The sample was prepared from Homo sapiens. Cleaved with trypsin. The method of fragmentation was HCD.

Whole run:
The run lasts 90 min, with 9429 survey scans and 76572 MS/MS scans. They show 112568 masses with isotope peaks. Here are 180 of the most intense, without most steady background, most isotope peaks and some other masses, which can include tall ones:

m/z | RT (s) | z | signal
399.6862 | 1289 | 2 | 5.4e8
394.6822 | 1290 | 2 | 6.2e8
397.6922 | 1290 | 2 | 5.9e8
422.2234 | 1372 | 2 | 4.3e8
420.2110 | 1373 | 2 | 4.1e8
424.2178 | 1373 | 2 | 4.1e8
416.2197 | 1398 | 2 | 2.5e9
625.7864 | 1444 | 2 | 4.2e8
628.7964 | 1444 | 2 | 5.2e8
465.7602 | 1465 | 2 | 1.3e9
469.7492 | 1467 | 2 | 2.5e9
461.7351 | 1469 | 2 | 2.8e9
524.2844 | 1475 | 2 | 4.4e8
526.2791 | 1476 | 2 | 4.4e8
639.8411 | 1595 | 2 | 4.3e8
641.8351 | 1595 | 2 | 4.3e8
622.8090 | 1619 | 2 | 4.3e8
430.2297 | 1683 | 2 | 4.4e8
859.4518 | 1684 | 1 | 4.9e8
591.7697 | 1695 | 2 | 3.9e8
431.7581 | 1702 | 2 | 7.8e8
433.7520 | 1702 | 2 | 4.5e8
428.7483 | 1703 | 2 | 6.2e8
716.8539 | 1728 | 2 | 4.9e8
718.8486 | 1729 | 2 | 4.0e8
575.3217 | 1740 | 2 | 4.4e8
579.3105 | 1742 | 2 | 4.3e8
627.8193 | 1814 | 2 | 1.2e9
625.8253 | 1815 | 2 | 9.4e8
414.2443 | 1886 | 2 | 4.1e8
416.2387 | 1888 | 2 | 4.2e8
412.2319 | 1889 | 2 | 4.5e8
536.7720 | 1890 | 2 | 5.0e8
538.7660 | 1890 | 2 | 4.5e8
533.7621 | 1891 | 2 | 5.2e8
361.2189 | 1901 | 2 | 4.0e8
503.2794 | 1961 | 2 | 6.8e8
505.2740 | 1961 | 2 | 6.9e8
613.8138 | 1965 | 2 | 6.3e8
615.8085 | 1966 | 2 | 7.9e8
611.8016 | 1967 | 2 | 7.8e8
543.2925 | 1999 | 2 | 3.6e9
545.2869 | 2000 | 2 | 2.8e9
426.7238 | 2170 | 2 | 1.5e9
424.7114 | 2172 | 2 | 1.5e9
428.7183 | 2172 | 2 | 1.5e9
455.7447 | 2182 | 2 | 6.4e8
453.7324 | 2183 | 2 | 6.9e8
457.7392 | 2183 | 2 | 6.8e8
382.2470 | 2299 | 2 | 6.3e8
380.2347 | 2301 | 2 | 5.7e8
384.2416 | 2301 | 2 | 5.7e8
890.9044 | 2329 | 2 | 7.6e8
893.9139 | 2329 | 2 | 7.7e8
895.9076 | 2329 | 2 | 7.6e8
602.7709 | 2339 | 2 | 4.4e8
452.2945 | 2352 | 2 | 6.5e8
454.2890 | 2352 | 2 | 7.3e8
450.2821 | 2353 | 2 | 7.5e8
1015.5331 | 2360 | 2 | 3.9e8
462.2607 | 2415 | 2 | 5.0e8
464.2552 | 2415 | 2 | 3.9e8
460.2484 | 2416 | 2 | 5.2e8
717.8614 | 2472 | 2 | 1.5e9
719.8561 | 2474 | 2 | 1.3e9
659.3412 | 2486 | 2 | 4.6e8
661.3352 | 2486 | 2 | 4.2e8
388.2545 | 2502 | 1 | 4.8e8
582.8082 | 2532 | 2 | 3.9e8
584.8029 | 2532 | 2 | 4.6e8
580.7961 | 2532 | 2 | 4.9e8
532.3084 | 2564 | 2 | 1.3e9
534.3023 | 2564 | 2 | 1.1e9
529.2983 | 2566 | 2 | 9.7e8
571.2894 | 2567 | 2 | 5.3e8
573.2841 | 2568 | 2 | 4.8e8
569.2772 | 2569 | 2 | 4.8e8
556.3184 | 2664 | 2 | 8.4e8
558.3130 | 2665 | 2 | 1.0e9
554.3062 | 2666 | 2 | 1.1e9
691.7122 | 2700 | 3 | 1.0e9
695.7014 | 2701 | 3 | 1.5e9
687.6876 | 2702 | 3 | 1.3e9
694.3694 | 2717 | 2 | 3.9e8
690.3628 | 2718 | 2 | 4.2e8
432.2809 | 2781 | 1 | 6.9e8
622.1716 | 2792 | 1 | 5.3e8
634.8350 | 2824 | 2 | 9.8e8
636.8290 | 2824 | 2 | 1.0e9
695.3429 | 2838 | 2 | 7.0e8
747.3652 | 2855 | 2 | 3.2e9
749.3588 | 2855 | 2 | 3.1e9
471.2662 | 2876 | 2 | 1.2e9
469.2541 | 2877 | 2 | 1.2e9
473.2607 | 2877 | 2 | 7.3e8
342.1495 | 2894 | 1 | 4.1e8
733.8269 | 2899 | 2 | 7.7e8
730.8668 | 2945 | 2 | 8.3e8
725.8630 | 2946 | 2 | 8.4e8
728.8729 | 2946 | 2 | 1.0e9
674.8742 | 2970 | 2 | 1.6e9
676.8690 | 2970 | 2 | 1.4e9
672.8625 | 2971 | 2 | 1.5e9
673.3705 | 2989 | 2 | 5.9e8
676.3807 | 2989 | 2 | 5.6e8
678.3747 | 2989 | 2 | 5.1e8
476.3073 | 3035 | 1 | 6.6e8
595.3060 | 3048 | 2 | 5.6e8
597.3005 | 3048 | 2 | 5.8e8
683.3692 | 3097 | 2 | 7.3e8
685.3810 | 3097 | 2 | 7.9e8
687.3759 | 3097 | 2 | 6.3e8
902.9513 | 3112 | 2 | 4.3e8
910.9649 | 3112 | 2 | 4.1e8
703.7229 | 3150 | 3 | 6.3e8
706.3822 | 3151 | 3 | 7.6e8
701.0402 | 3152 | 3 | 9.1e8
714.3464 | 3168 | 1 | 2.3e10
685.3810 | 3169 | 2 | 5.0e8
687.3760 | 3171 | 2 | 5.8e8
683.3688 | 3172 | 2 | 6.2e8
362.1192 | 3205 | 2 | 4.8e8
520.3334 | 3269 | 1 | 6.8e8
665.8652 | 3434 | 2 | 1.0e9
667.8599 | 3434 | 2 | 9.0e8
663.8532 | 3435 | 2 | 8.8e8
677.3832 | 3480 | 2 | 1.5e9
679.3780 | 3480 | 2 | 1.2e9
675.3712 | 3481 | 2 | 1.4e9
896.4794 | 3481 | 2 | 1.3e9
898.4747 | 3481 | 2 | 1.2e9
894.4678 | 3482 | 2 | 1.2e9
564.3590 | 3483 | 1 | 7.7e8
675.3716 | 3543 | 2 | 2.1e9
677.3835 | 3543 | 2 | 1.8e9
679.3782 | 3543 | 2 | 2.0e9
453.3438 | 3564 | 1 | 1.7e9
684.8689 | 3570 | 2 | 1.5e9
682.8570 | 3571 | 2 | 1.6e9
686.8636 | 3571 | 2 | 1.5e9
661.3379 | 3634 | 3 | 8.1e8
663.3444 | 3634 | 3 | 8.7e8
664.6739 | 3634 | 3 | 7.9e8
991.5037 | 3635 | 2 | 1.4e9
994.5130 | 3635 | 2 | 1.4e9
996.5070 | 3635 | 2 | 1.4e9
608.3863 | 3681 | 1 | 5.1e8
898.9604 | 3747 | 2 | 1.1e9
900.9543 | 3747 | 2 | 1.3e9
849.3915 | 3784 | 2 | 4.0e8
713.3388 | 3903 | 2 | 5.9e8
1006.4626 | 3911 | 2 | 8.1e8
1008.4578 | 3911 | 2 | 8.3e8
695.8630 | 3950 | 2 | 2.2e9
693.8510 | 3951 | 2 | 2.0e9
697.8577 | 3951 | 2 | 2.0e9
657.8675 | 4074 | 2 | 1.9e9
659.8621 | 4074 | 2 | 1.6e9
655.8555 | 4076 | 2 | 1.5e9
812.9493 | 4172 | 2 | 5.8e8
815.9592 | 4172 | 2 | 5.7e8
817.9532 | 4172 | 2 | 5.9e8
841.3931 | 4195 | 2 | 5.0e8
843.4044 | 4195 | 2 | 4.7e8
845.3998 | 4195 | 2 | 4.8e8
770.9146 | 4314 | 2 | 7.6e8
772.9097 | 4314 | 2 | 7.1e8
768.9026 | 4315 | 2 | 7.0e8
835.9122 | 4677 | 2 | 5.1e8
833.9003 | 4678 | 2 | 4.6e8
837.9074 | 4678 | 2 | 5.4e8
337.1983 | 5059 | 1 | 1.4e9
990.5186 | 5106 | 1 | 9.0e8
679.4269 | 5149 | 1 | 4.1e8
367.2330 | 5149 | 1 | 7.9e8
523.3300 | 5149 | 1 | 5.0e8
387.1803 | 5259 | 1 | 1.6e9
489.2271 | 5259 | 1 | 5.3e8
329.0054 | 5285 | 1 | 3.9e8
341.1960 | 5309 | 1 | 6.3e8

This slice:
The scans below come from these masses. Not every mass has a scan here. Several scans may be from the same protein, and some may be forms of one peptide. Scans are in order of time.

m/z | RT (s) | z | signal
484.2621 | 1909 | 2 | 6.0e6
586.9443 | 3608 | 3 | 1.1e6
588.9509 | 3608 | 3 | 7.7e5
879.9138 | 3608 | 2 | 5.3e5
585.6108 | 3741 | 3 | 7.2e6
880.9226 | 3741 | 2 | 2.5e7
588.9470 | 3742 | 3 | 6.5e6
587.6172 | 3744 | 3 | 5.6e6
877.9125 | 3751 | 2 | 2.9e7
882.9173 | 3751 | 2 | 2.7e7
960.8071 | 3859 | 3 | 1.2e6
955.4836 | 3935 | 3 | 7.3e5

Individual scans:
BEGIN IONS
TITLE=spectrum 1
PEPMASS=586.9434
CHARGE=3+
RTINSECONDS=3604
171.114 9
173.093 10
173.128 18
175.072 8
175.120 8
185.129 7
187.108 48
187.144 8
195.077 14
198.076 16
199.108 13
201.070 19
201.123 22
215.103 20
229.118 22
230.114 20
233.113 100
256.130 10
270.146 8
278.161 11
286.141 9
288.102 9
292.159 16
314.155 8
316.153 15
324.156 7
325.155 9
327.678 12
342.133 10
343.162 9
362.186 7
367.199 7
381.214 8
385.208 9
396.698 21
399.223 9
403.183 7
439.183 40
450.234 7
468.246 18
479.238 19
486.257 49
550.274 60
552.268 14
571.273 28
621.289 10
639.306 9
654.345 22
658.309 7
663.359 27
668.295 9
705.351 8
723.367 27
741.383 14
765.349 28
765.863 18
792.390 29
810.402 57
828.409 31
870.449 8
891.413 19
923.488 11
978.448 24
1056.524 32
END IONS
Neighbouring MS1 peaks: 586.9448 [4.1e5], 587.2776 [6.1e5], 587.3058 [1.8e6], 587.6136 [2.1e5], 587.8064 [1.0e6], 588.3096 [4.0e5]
Assignment: TQPPEDISC[+125.0477]IAW[+3.9949]NR (toss-up)
Marked peaks:
y1 175.120
b2 230.114
y3 479.238
y4 550.274
y5 663.359
b6 668.295
y12(2+) 765.349
y6 891.413
y7 978.448

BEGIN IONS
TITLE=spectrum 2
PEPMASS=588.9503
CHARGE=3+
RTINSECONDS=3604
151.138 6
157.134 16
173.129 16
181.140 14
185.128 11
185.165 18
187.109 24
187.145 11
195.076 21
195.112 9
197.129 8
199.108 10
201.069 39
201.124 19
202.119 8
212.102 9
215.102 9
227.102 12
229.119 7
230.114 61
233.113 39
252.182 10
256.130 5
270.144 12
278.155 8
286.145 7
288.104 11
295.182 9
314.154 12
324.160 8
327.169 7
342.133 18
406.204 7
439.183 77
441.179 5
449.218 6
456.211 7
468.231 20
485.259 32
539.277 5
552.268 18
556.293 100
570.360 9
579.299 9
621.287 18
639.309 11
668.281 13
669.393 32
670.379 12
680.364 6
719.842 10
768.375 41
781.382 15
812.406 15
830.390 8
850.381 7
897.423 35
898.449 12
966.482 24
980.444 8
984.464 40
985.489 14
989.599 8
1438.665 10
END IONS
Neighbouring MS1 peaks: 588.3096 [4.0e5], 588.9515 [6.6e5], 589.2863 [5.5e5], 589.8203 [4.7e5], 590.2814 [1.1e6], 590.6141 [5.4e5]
Assignment: TQPPEDISC[+125.0477]IAWNR[+10.0083] (likely)
Marked peaks:
y1 185.128
a2 202.119
b2-H2O 212.102
b2 230.114
b3 327.169
internal PED 342.133
b4-H2O 406.204
internal PPED 439.183
y6(2+) 449.218
y3-NH3 468.231
y3 485.259
internal PPEDI 552.268
y4 556.293
b6 668.281
y11(2+) 719.842
y12(2+) 768.375
b7 781.382
b8-H2O 850.381
y6 897.423
y7 984.464
y11 1438.665

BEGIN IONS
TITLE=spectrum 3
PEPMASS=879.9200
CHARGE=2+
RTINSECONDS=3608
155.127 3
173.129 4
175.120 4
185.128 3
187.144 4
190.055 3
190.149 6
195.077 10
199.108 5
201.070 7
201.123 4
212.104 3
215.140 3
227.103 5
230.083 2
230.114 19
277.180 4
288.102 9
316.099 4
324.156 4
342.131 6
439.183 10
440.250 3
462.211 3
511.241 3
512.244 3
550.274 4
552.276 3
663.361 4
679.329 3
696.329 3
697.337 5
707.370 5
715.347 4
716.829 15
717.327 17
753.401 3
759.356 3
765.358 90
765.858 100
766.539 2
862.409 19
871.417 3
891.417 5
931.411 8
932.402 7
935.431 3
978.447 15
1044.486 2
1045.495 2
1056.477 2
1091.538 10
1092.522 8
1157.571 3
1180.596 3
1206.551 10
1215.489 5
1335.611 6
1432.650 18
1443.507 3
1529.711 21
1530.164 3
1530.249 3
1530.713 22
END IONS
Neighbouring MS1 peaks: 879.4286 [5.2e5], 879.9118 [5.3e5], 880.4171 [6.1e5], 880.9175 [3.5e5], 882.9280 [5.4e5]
Assignment: TQPPEDISC[+125.0477]IAW[+3.9949]NR (toss-up)
Marked peaks:
y1 175.120
b2-H2O 212.104
b2 230.114
internal PPE 324.156
internal PED 342.131
internal PPED 439.183
y3-NH3 462.211
y4 550.274
y5 663.361
y11(2+) 716.829
y11(2+) 13C 717.327
y12(2+) 765.358
y12(2+) 13C 765.858
y6 891.417
y7 978.447
y8 1091.538
y9 1206.551
y10 1335.611
y11 1432.650
y12 1529.711
y12 13C 1530.713

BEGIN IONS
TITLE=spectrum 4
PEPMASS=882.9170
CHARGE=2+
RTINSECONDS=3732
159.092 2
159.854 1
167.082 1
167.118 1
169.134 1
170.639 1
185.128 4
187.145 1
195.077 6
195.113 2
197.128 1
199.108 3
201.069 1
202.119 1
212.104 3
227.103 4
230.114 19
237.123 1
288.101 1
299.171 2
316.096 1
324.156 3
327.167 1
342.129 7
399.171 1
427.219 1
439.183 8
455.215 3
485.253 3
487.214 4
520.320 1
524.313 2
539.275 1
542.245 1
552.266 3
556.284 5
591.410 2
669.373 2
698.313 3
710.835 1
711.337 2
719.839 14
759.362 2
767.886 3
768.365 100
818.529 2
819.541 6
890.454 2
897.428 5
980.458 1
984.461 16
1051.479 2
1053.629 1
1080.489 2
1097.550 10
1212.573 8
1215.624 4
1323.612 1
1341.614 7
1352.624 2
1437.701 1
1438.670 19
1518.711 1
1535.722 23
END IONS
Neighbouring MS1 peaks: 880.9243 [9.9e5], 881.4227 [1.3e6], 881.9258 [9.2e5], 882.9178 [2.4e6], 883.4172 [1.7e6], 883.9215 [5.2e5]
Assignment: TQPPEDISC[+125.0477]IAWNR[+10.0083] (very likely)
Marked peaks:
immonium W 159.092
y1-H2O 167.118
y1 185.128
internal PP 195.113
internal PE-CO 199.108
a2 202.119
b2-H2O 212.104
internal PE 227.103
b2 230.114
internal SC[+125.0477]-CO 288.101
y2 299.171
internal SC[+125.0477] 316.096
internal PPE 324.156
b3 327.167
internal PED 342.129
internal PPED 439.183
internal PEDI 455.215
y3 485.253
internal PEDIS 542.245
internal PPEDI 552.266
y4 556.284
y5 669.373
y11-H2O(2+) 710.835
y11-H2O(2+) 13C 711.337
y11(2+) 719.839
y12-H2O(2+) 759.362
y12(2+) 768.365
y6 897.428
y7 984.461
y8 1097.550
y9 1212.573
y10-H2O 1323.612
y10 1341.614
y11 1438.670
y12 1535.722

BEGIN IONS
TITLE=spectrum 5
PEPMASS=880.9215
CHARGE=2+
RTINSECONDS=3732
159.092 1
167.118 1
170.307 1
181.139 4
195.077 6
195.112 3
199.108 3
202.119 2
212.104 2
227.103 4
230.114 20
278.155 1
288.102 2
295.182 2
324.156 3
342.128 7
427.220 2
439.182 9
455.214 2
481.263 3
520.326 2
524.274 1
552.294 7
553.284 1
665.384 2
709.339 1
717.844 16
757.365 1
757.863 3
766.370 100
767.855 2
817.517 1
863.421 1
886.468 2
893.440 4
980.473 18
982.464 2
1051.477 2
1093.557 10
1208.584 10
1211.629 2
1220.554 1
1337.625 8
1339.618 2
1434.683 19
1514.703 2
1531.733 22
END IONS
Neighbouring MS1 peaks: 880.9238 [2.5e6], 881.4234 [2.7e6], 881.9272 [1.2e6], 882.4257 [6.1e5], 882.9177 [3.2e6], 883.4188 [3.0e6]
Compared with scan 4, the neutral mass is about 3.99 Da lighter. Recurring here: scan 4's b2. Shifted by that mass: scan 4's y1 to 181.139, y2 to 295.182, y3 to 481.263, y4 to 552.294, y5 to 665.384.
Assignment: TQPPEDISC[+125.0477]IAWNR[+6.0201] (very likely)
Marked peaks:
immonium W 159.092
internal PP-CO 167.118
y1 181.139
internal PP 195.112
internal PE-CO 199.108
a2 202.119
b2-H2O 212.104
internal PE 227.103
b2 230.114
y2-NH3 278.155
y2 295.182
internal PPE 324.156
internal PED 342.128
internal PPED 439.182
internal PEDI 455.214
y3 481.263
y4 552.294
y5 665.384
y11(2+) 717.844
y12-H2O(2+) 757.365
y12-NH3(2+) 757.863
y12(2+) 766.370
y6 893.440
y7 980.473
y8 1093.557
y9 1208.584
y10 1337.625
y11 1434.683
y12-NH3 1514.703
y12 1531.733

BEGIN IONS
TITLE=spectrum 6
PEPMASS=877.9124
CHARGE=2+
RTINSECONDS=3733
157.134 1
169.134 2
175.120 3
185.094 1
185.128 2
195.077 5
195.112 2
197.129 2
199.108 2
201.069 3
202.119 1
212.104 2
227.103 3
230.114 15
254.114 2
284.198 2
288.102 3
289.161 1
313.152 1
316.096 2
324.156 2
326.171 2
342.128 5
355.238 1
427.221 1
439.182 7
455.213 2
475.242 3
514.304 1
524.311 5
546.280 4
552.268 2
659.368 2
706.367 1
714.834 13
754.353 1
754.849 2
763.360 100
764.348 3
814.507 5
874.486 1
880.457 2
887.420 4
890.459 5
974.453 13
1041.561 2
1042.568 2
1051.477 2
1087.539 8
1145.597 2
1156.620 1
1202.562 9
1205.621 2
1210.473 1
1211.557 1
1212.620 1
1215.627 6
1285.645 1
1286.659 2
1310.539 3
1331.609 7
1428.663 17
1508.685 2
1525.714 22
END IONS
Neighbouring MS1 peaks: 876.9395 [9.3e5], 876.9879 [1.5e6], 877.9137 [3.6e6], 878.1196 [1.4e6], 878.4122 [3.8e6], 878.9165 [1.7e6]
Relative to scan 5, the neutral mass is about 6.02 Da lighter. Shared peaks include that scan's b2. Moved by the same mass: that scan's y1 to 175.120, y2 to 289.161, y3 to 475.242, y4 to 546.280, y5 to 659.368.
Assignment: TQPPEDISC[+125.0477]IAWNR (very likely)
Marked peaks:
internal IA-CO 157.134
y1 175.120
internal IA 185.128
internal PP 195.112
internal PE-CO 199.108
a2 202.119
b2-H2O 212.104
internal PE 227.103
b2 230.114
internal SC[+125.0477]-CO 288.102
y2 289.161
internal SC[+125.0477] 316.096
internal PPE 324.156
internal PED 342.128
internal PPED 439.182
internal PEDI 455.213
y3 475.242
y4 546.280
internal PPEDI 552.268
y5 659.368
y11(2+) 714.834
y12-H2O(2+) 754.353
y12-NH3(2+) 754.849
y12(2+) 763.360
b7-NH3 764.348
y6 887.420
y7 974.453
y8 1087.539
y9 1202.562
y10 1331.609
y11 1428.663
y12-NH3 1508.685
y12 1525.714

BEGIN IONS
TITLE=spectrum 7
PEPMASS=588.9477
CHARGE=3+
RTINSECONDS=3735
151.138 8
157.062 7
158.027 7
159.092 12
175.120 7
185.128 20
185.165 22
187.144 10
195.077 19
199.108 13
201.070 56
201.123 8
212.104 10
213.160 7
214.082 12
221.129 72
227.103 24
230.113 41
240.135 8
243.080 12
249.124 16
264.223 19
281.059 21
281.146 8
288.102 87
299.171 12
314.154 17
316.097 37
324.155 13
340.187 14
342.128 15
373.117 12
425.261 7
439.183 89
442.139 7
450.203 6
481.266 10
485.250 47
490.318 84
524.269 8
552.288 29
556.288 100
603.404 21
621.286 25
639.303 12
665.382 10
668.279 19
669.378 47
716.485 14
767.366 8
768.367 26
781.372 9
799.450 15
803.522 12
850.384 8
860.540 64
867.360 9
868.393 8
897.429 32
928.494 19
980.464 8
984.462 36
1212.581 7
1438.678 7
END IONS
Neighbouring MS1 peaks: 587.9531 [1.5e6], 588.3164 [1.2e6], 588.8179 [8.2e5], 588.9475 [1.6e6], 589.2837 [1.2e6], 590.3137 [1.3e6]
The same neutral mass as scan 4, at another charge and at about the same time. Shared peaks include scan 4's y3, y4, y5, y6, y7, y9, y11 and y12(2+).
Assignment: TQPPEDISC[+125.0477]IAWNR[+10.0083] (very likely)
Marked peaks:
immonium W 159.092
y1 185.128
b2-H2O 212.104
b2 230.113
y2 299.171
internal PPE 324.155
internal PED 342.128
internal PPED 439.183
y3 485.250
y4 556.288
internal PPEDIS 639.303
b6 668.279
y5 669.378
y12(2+) 768.367
b7 781.372
b8-H2O 850.384
b8 868.393
y6 897.429
y7 984.462
y9 1212.581
y11 1438.678

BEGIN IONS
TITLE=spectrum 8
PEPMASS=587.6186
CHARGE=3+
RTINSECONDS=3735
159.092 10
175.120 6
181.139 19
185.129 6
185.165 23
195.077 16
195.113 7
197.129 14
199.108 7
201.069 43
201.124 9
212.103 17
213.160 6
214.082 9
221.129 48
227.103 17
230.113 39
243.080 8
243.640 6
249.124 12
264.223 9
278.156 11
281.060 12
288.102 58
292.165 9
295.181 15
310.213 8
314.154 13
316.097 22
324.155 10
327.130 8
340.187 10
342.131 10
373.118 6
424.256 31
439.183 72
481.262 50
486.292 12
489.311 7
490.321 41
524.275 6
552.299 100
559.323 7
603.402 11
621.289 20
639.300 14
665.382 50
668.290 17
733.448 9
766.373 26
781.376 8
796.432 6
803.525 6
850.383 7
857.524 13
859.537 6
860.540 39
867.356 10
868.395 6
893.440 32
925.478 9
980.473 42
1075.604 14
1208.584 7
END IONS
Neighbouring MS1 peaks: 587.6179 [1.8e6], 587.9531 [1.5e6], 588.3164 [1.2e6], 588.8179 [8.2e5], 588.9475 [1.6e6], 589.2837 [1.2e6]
The same neutral mass as scan 5, in a different charge state and at about the same time. Shared peaks include scan 5's y2, y3, y4, y5, y6, y7, y9 and y12(2+).
Assignment: TQPPEDISC[+125.0477]IAWNR[+6.0201] (very likely)
Marked peaks:
immonium W 159.092
y1 181.139
b2-H2O 212.103
b2 230.113
y2-NH3 278.156
y2 295.181
internal PPE 324.155
internal PED 342.131
internal PPED 439.183
y3 481.262
y4 552.299
internal PPEDIS 639.300
y5 665.382
b6 668.290
y12(2+) 766.373
b7 781.376
y6 893.440
y7 980.473
y9 1208.584

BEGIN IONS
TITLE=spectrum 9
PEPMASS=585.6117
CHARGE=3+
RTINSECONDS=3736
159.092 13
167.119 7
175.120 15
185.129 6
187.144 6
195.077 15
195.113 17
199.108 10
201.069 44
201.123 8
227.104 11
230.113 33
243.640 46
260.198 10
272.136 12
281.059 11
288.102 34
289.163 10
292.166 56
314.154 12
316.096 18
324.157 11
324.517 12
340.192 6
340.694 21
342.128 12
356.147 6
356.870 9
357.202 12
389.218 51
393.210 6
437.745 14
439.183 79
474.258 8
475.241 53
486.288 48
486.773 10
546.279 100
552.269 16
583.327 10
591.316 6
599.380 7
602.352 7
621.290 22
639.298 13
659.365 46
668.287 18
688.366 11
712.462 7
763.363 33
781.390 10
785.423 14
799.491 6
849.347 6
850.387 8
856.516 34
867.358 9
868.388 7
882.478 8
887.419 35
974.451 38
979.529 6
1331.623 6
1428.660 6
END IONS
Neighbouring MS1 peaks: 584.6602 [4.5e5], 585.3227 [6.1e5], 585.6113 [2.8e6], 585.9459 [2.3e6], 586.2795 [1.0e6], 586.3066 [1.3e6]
The same neutral mass as scan 6, in a different charge state and at about the same time. Recurring here: that scan's y3, y4, y5, y6, y7, y10, y11 and y12(2+).
Assignment: TQPPEDISC[+125.0477]IAWNR (very likely)
Marked peaks:
immonium W 159.092
y1 175.120
b2 230.113
y2-NH3 272.136
y2 289.163
internal PPE 324.157
internal PED 342.128
internal PPED 439.183
y3 475.241
y4 546.279
internal PPEDI 552.269
internal PPEDIS 639.298
y5 659.365
b6 668.287
y12(2+) 763.363
b8-H2O 850.387
y6 887.419
y7 974.451
y10 1331.623
y11 1428.660

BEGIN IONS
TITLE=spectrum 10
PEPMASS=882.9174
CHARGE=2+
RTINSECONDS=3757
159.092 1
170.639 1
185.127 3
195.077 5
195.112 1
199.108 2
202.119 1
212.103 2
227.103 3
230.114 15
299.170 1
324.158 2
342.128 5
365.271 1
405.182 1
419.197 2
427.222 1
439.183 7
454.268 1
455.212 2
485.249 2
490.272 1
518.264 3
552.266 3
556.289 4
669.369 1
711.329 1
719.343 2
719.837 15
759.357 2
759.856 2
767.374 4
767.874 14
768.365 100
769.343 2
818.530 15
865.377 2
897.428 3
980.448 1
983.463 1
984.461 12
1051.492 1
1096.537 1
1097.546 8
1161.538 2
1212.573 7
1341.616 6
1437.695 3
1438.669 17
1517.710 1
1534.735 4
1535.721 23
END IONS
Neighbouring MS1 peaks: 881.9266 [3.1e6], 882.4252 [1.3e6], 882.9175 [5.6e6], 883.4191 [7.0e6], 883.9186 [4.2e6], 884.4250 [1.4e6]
Same precursor as scan 4 and at about the same time. Shared peaks include scan 4's y7, y8, y9, y10, y11, y11(2+), y12 and y12(2+).
Assignment: TQPPEDISC[+125.0477]IAWNR[+10.0083] (very likely)
Marked peaks:
immonium W 159.092
y1 185.127
internal PP 195.112
internal PE-CO 199.108
a2 202.119
b2-H2O 212.103
internal PE 227.103
b2 230.114
y2 299.170
internal PPE 324.158
internal PED 342.128
internal PPED 439.183
internal PEDI 455.212
y3 485.249
internal PPEDI 552.266
y4 556.289
y5 669.369
y11-NH3(2+) 711.329
y11(2+) 719.837
y12-H2O(2+) 759.357
y12-NH3(2+) 759.856
y12(2+) 768.365
y6 897.428
y7 984.461
y8 1097.546
y9 1212.573
y10 1341.616
y11 1438.669
y12-H2O 1517.710
y12 1535.721

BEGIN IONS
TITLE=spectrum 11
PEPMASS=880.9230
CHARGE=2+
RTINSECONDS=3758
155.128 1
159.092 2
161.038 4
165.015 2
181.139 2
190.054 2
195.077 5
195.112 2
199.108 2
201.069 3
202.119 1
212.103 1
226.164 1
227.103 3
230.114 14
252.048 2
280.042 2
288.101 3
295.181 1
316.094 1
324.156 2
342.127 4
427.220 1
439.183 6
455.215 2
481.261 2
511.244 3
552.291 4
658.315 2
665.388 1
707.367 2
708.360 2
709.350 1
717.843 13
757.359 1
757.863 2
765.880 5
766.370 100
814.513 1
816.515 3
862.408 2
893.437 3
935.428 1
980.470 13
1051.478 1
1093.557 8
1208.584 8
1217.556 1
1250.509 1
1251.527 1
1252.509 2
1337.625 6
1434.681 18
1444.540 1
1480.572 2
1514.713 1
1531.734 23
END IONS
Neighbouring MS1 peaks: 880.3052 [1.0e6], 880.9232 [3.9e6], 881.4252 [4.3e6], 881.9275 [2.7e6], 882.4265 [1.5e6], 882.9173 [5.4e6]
Same neutral mass as scan 8, at another charge and at about the same time. Recurring here: scan 8's y1, y2, y3, y5, y6, y7, y9 and y12(2+).
Assignment: TQPPEDISC[+125.0477]IAWNR[+6.0201] (very likely)
Marked peaks:
immonium W 159.092
y1 181.139
internal PP 195.112
internal PE-CO 199.108
a2 202.119
b2-H2O 212.103
internal PE 227.103
b2 230.114
internal SC[+125.0477]-CO 288.101
y2 295.181
internal SC[+125.0477] 316.094
internal PPE 324.156
internal PED 342.127
internal PPED 439.183
internal PEDI 455.215
y3 481.261
y5 665.388
y11(2+) 717.843
y12-H2O(2+) 757.359
y12-NH3(2+) 757.863
y12(2+) 766.370
y6 893.437
y7 980.470
y8 1093.557
y9 1208.584
y10 1337.625
y11 1434.681
y12-NH3 1514.713
y12 1531.734

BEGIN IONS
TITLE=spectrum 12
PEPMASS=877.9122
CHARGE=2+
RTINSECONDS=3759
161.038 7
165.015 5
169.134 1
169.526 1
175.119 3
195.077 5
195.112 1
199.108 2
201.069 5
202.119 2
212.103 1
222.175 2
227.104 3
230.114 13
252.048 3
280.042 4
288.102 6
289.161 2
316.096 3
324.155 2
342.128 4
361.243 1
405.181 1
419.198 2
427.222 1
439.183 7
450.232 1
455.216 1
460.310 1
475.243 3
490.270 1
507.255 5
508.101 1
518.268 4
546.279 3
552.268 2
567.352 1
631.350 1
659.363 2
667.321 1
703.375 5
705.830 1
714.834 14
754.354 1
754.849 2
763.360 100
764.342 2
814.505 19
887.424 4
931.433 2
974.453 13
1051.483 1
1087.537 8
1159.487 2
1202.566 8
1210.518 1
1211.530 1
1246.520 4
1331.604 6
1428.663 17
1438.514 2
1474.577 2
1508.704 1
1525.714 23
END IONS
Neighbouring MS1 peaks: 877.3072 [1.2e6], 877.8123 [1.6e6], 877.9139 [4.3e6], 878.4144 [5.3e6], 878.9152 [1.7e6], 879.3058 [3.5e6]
Same precursor as scan 6 and at about the same time. Recurring here: that scan's y7, y8, y9, y10, y11, y11(2+), y12 and y12(2+).
Assignment: TQPPEDISC[+125.0477]IAWNR (very likely)
Marked peaks:
y1 175.119
internal PP 195.112
internal PE-CO 199.108
a2 202.119
b2-H2O 212.103
internal PE 227.104
b2 230.114
internal SC[+125.0477]-CO 288.102
y2 289.161
internal SC[+125.0477] 316.096
internal PPE 324.155
internal PED 342.128
internal PPED 439.183
internal PEDI 455.216
y3 475.243
y4 546.279
internal PPEDI 552.268
y5 659.363
y11-H2O(2+) 705.830
y11(2+) 714.834
y12-H2O(2+) 754.354
y12-NH3(2+) 754.849
y12(2+) 763.360
b7-NH3 764.342
y6 887.424
y7 974.453
y8 1087.537
y9 1202.566
y10 1331.604
y11 1428.663
y12 1525.714

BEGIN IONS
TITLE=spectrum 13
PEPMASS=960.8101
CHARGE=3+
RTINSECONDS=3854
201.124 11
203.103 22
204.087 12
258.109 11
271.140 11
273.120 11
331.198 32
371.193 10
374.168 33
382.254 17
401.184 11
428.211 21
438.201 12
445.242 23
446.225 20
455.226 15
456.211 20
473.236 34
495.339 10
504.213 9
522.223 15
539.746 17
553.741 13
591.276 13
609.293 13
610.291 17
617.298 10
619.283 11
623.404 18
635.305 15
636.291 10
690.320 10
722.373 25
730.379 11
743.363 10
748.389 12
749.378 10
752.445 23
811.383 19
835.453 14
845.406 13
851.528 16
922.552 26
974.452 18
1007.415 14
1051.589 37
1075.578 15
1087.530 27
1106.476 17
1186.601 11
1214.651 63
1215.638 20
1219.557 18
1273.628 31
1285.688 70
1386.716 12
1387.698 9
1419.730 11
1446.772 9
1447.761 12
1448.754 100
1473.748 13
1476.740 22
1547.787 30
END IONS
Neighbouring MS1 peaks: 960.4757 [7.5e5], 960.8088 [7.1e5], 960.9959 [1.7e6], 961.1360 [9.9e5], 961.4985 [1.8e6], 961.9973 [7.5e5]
Assignment: M(ox)DSK(gg)GDVSGVLIAGGENGNIILYDPSK isolated at M+1 (very likely)
Marked peaks:
y3 331.198
y4-H2O 428.211
y4 446.225
b9(2+) 504.213
b10(2+) 553.741
y5-H2O 591.276
y5 609.293
b11(2+) 610.291
y6 722.373
y7 835.453
b9 1007.415
b10 1106.476
y11-H2O 1215.638
b11 1219.557
y13 1419.730
y14 1476.740
y15 1547.787

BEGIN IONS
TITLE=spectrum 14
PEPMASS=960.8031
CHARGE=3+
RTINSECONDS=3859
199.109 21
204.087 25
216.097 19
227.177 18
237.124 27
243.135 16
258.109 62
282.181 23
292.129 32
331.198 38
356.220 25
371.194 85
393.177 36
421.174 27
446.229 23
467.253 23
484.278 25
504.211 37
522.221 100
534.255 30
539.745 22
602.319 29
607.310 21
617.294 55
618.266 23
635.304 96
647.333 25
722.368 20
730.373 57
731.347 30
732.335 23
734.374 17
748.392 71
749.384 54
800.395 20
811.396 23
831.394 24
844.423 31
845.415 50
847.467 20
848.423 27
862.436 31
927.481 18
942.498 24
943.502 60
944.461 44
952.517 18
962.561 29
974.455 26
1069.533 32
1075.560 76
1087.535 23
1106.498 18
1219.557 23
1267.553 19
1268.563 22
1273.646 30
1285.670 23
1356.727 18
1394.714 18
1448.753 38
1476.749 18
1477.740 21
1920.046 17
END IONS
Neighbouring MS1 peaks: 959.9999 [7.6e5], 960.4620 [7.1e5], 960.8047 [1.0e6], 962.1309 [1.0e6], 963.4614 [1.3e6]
Assignment: M(ox)DSK(gg)GDVSGVLIAGGEN(deam)GNIILYDPSK (toss-up) or M(ox)DSK(gg)GDVSGVLIAGGENGN(deam)IILYDPSK (long shot)
Marked peaks under the best match:
y3 331.198
y4 446.229
b9(2+) 504.211
y6 722.368
b10 1106.498
b11 1219.557
y14 1477.740

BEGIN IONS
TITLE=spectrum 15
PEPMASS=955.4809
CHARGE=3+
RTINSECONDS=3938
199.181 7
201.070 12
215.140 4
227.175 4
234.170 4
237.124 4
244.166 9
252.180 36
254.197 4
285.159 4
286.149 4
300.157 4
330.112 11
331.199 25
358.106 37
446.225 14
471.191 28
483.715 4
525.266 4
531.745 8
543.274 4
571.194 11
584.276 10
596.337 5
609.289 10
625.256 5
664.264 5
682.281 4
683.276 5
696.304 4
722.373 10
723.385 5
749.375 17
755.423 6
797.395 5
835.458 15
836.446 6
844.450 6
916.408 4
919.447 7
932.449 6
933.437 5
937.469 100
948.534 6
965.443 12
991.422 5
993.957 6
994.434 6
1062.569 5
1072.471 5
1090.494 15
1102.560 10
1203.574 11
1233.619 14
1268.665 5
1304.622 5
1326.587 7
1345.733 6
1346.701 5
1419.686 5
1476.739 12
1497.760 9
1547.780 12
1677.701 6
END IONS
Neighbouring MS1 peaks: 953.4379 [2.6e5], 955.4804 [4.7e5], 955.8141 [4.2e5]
Assignment: MDSK(gg)GDVSGVLIAGGENGNIILYDPSK isolated at M+1 (near certain)
Marked peaks:
internal GNI 285.159
y3 331.199
y4 446.225
y5 609.289
y6 722.373
y7 835.458
y8 948.534
b9 991.422
y9 1062.569
b10-H2O 1072.471
b10 1090.494
b11 1203.574
y14 1476.739
y15 1547.780

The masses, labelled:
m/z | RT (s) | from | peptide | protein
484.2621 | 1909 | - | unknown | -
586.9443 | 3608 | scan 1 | TQPPEDISC[+125.0477]IAW[+3.9949]NR (only a guess) | SEC31A, if the peptide is right
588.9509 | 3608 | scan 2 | TQPPEDISC[+125.0477]IAWNR[+10.0083] (uncertain) | SEC31A, if the peptide is right
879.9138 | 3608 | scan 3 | TQPPEDISC[+125.0477]IAW[+3.9949]NR (only a guess) | SEC31A, if the peptide is right
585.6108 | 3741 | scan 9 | TQPPEDISC[+125.0477]IAWNR | SEC31A
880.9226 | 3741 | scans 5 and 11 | TQPPEDISC[+125.0477]IAWNR[+6.0201] | SEC31A
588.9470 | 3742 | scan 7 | TQPPEDISC[+125.0477]IAWNR[+10.0083] | SEC31A
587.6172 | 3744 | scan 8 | TQPPEDISC[+125.0477]IAWNR[+6.0201] | SEC31A
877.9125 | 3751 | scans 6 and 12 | TQPPEDISC[+125.0477]IAWNR | SEC31A
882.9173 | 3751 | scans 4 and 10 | TQPPEDISC[+125.0477]IAWNR[+10.0083] | SEC31A
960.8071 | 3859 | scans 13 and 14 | M(ox)DSK(gg)GDVSGVLIAGGENGNIILYDPSK isolated at M+1 | SEC31A
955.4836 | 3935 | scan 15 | MDSK(gg)GDVSGVLIAGGENGNIILYDPSK isolated at M+1 | SEC31A

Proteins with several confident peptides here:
- Scans 4, 5, 6, 7, 8, 9, 10, 11, 12, 13 and 15: 2 peptides of Protein transport protein Sec31A (SEC31A, O94979). These scans cover residues 79-105 and 165-178 of its 1220 residues. Scans 1, 2, 3 and 14 may belong here too.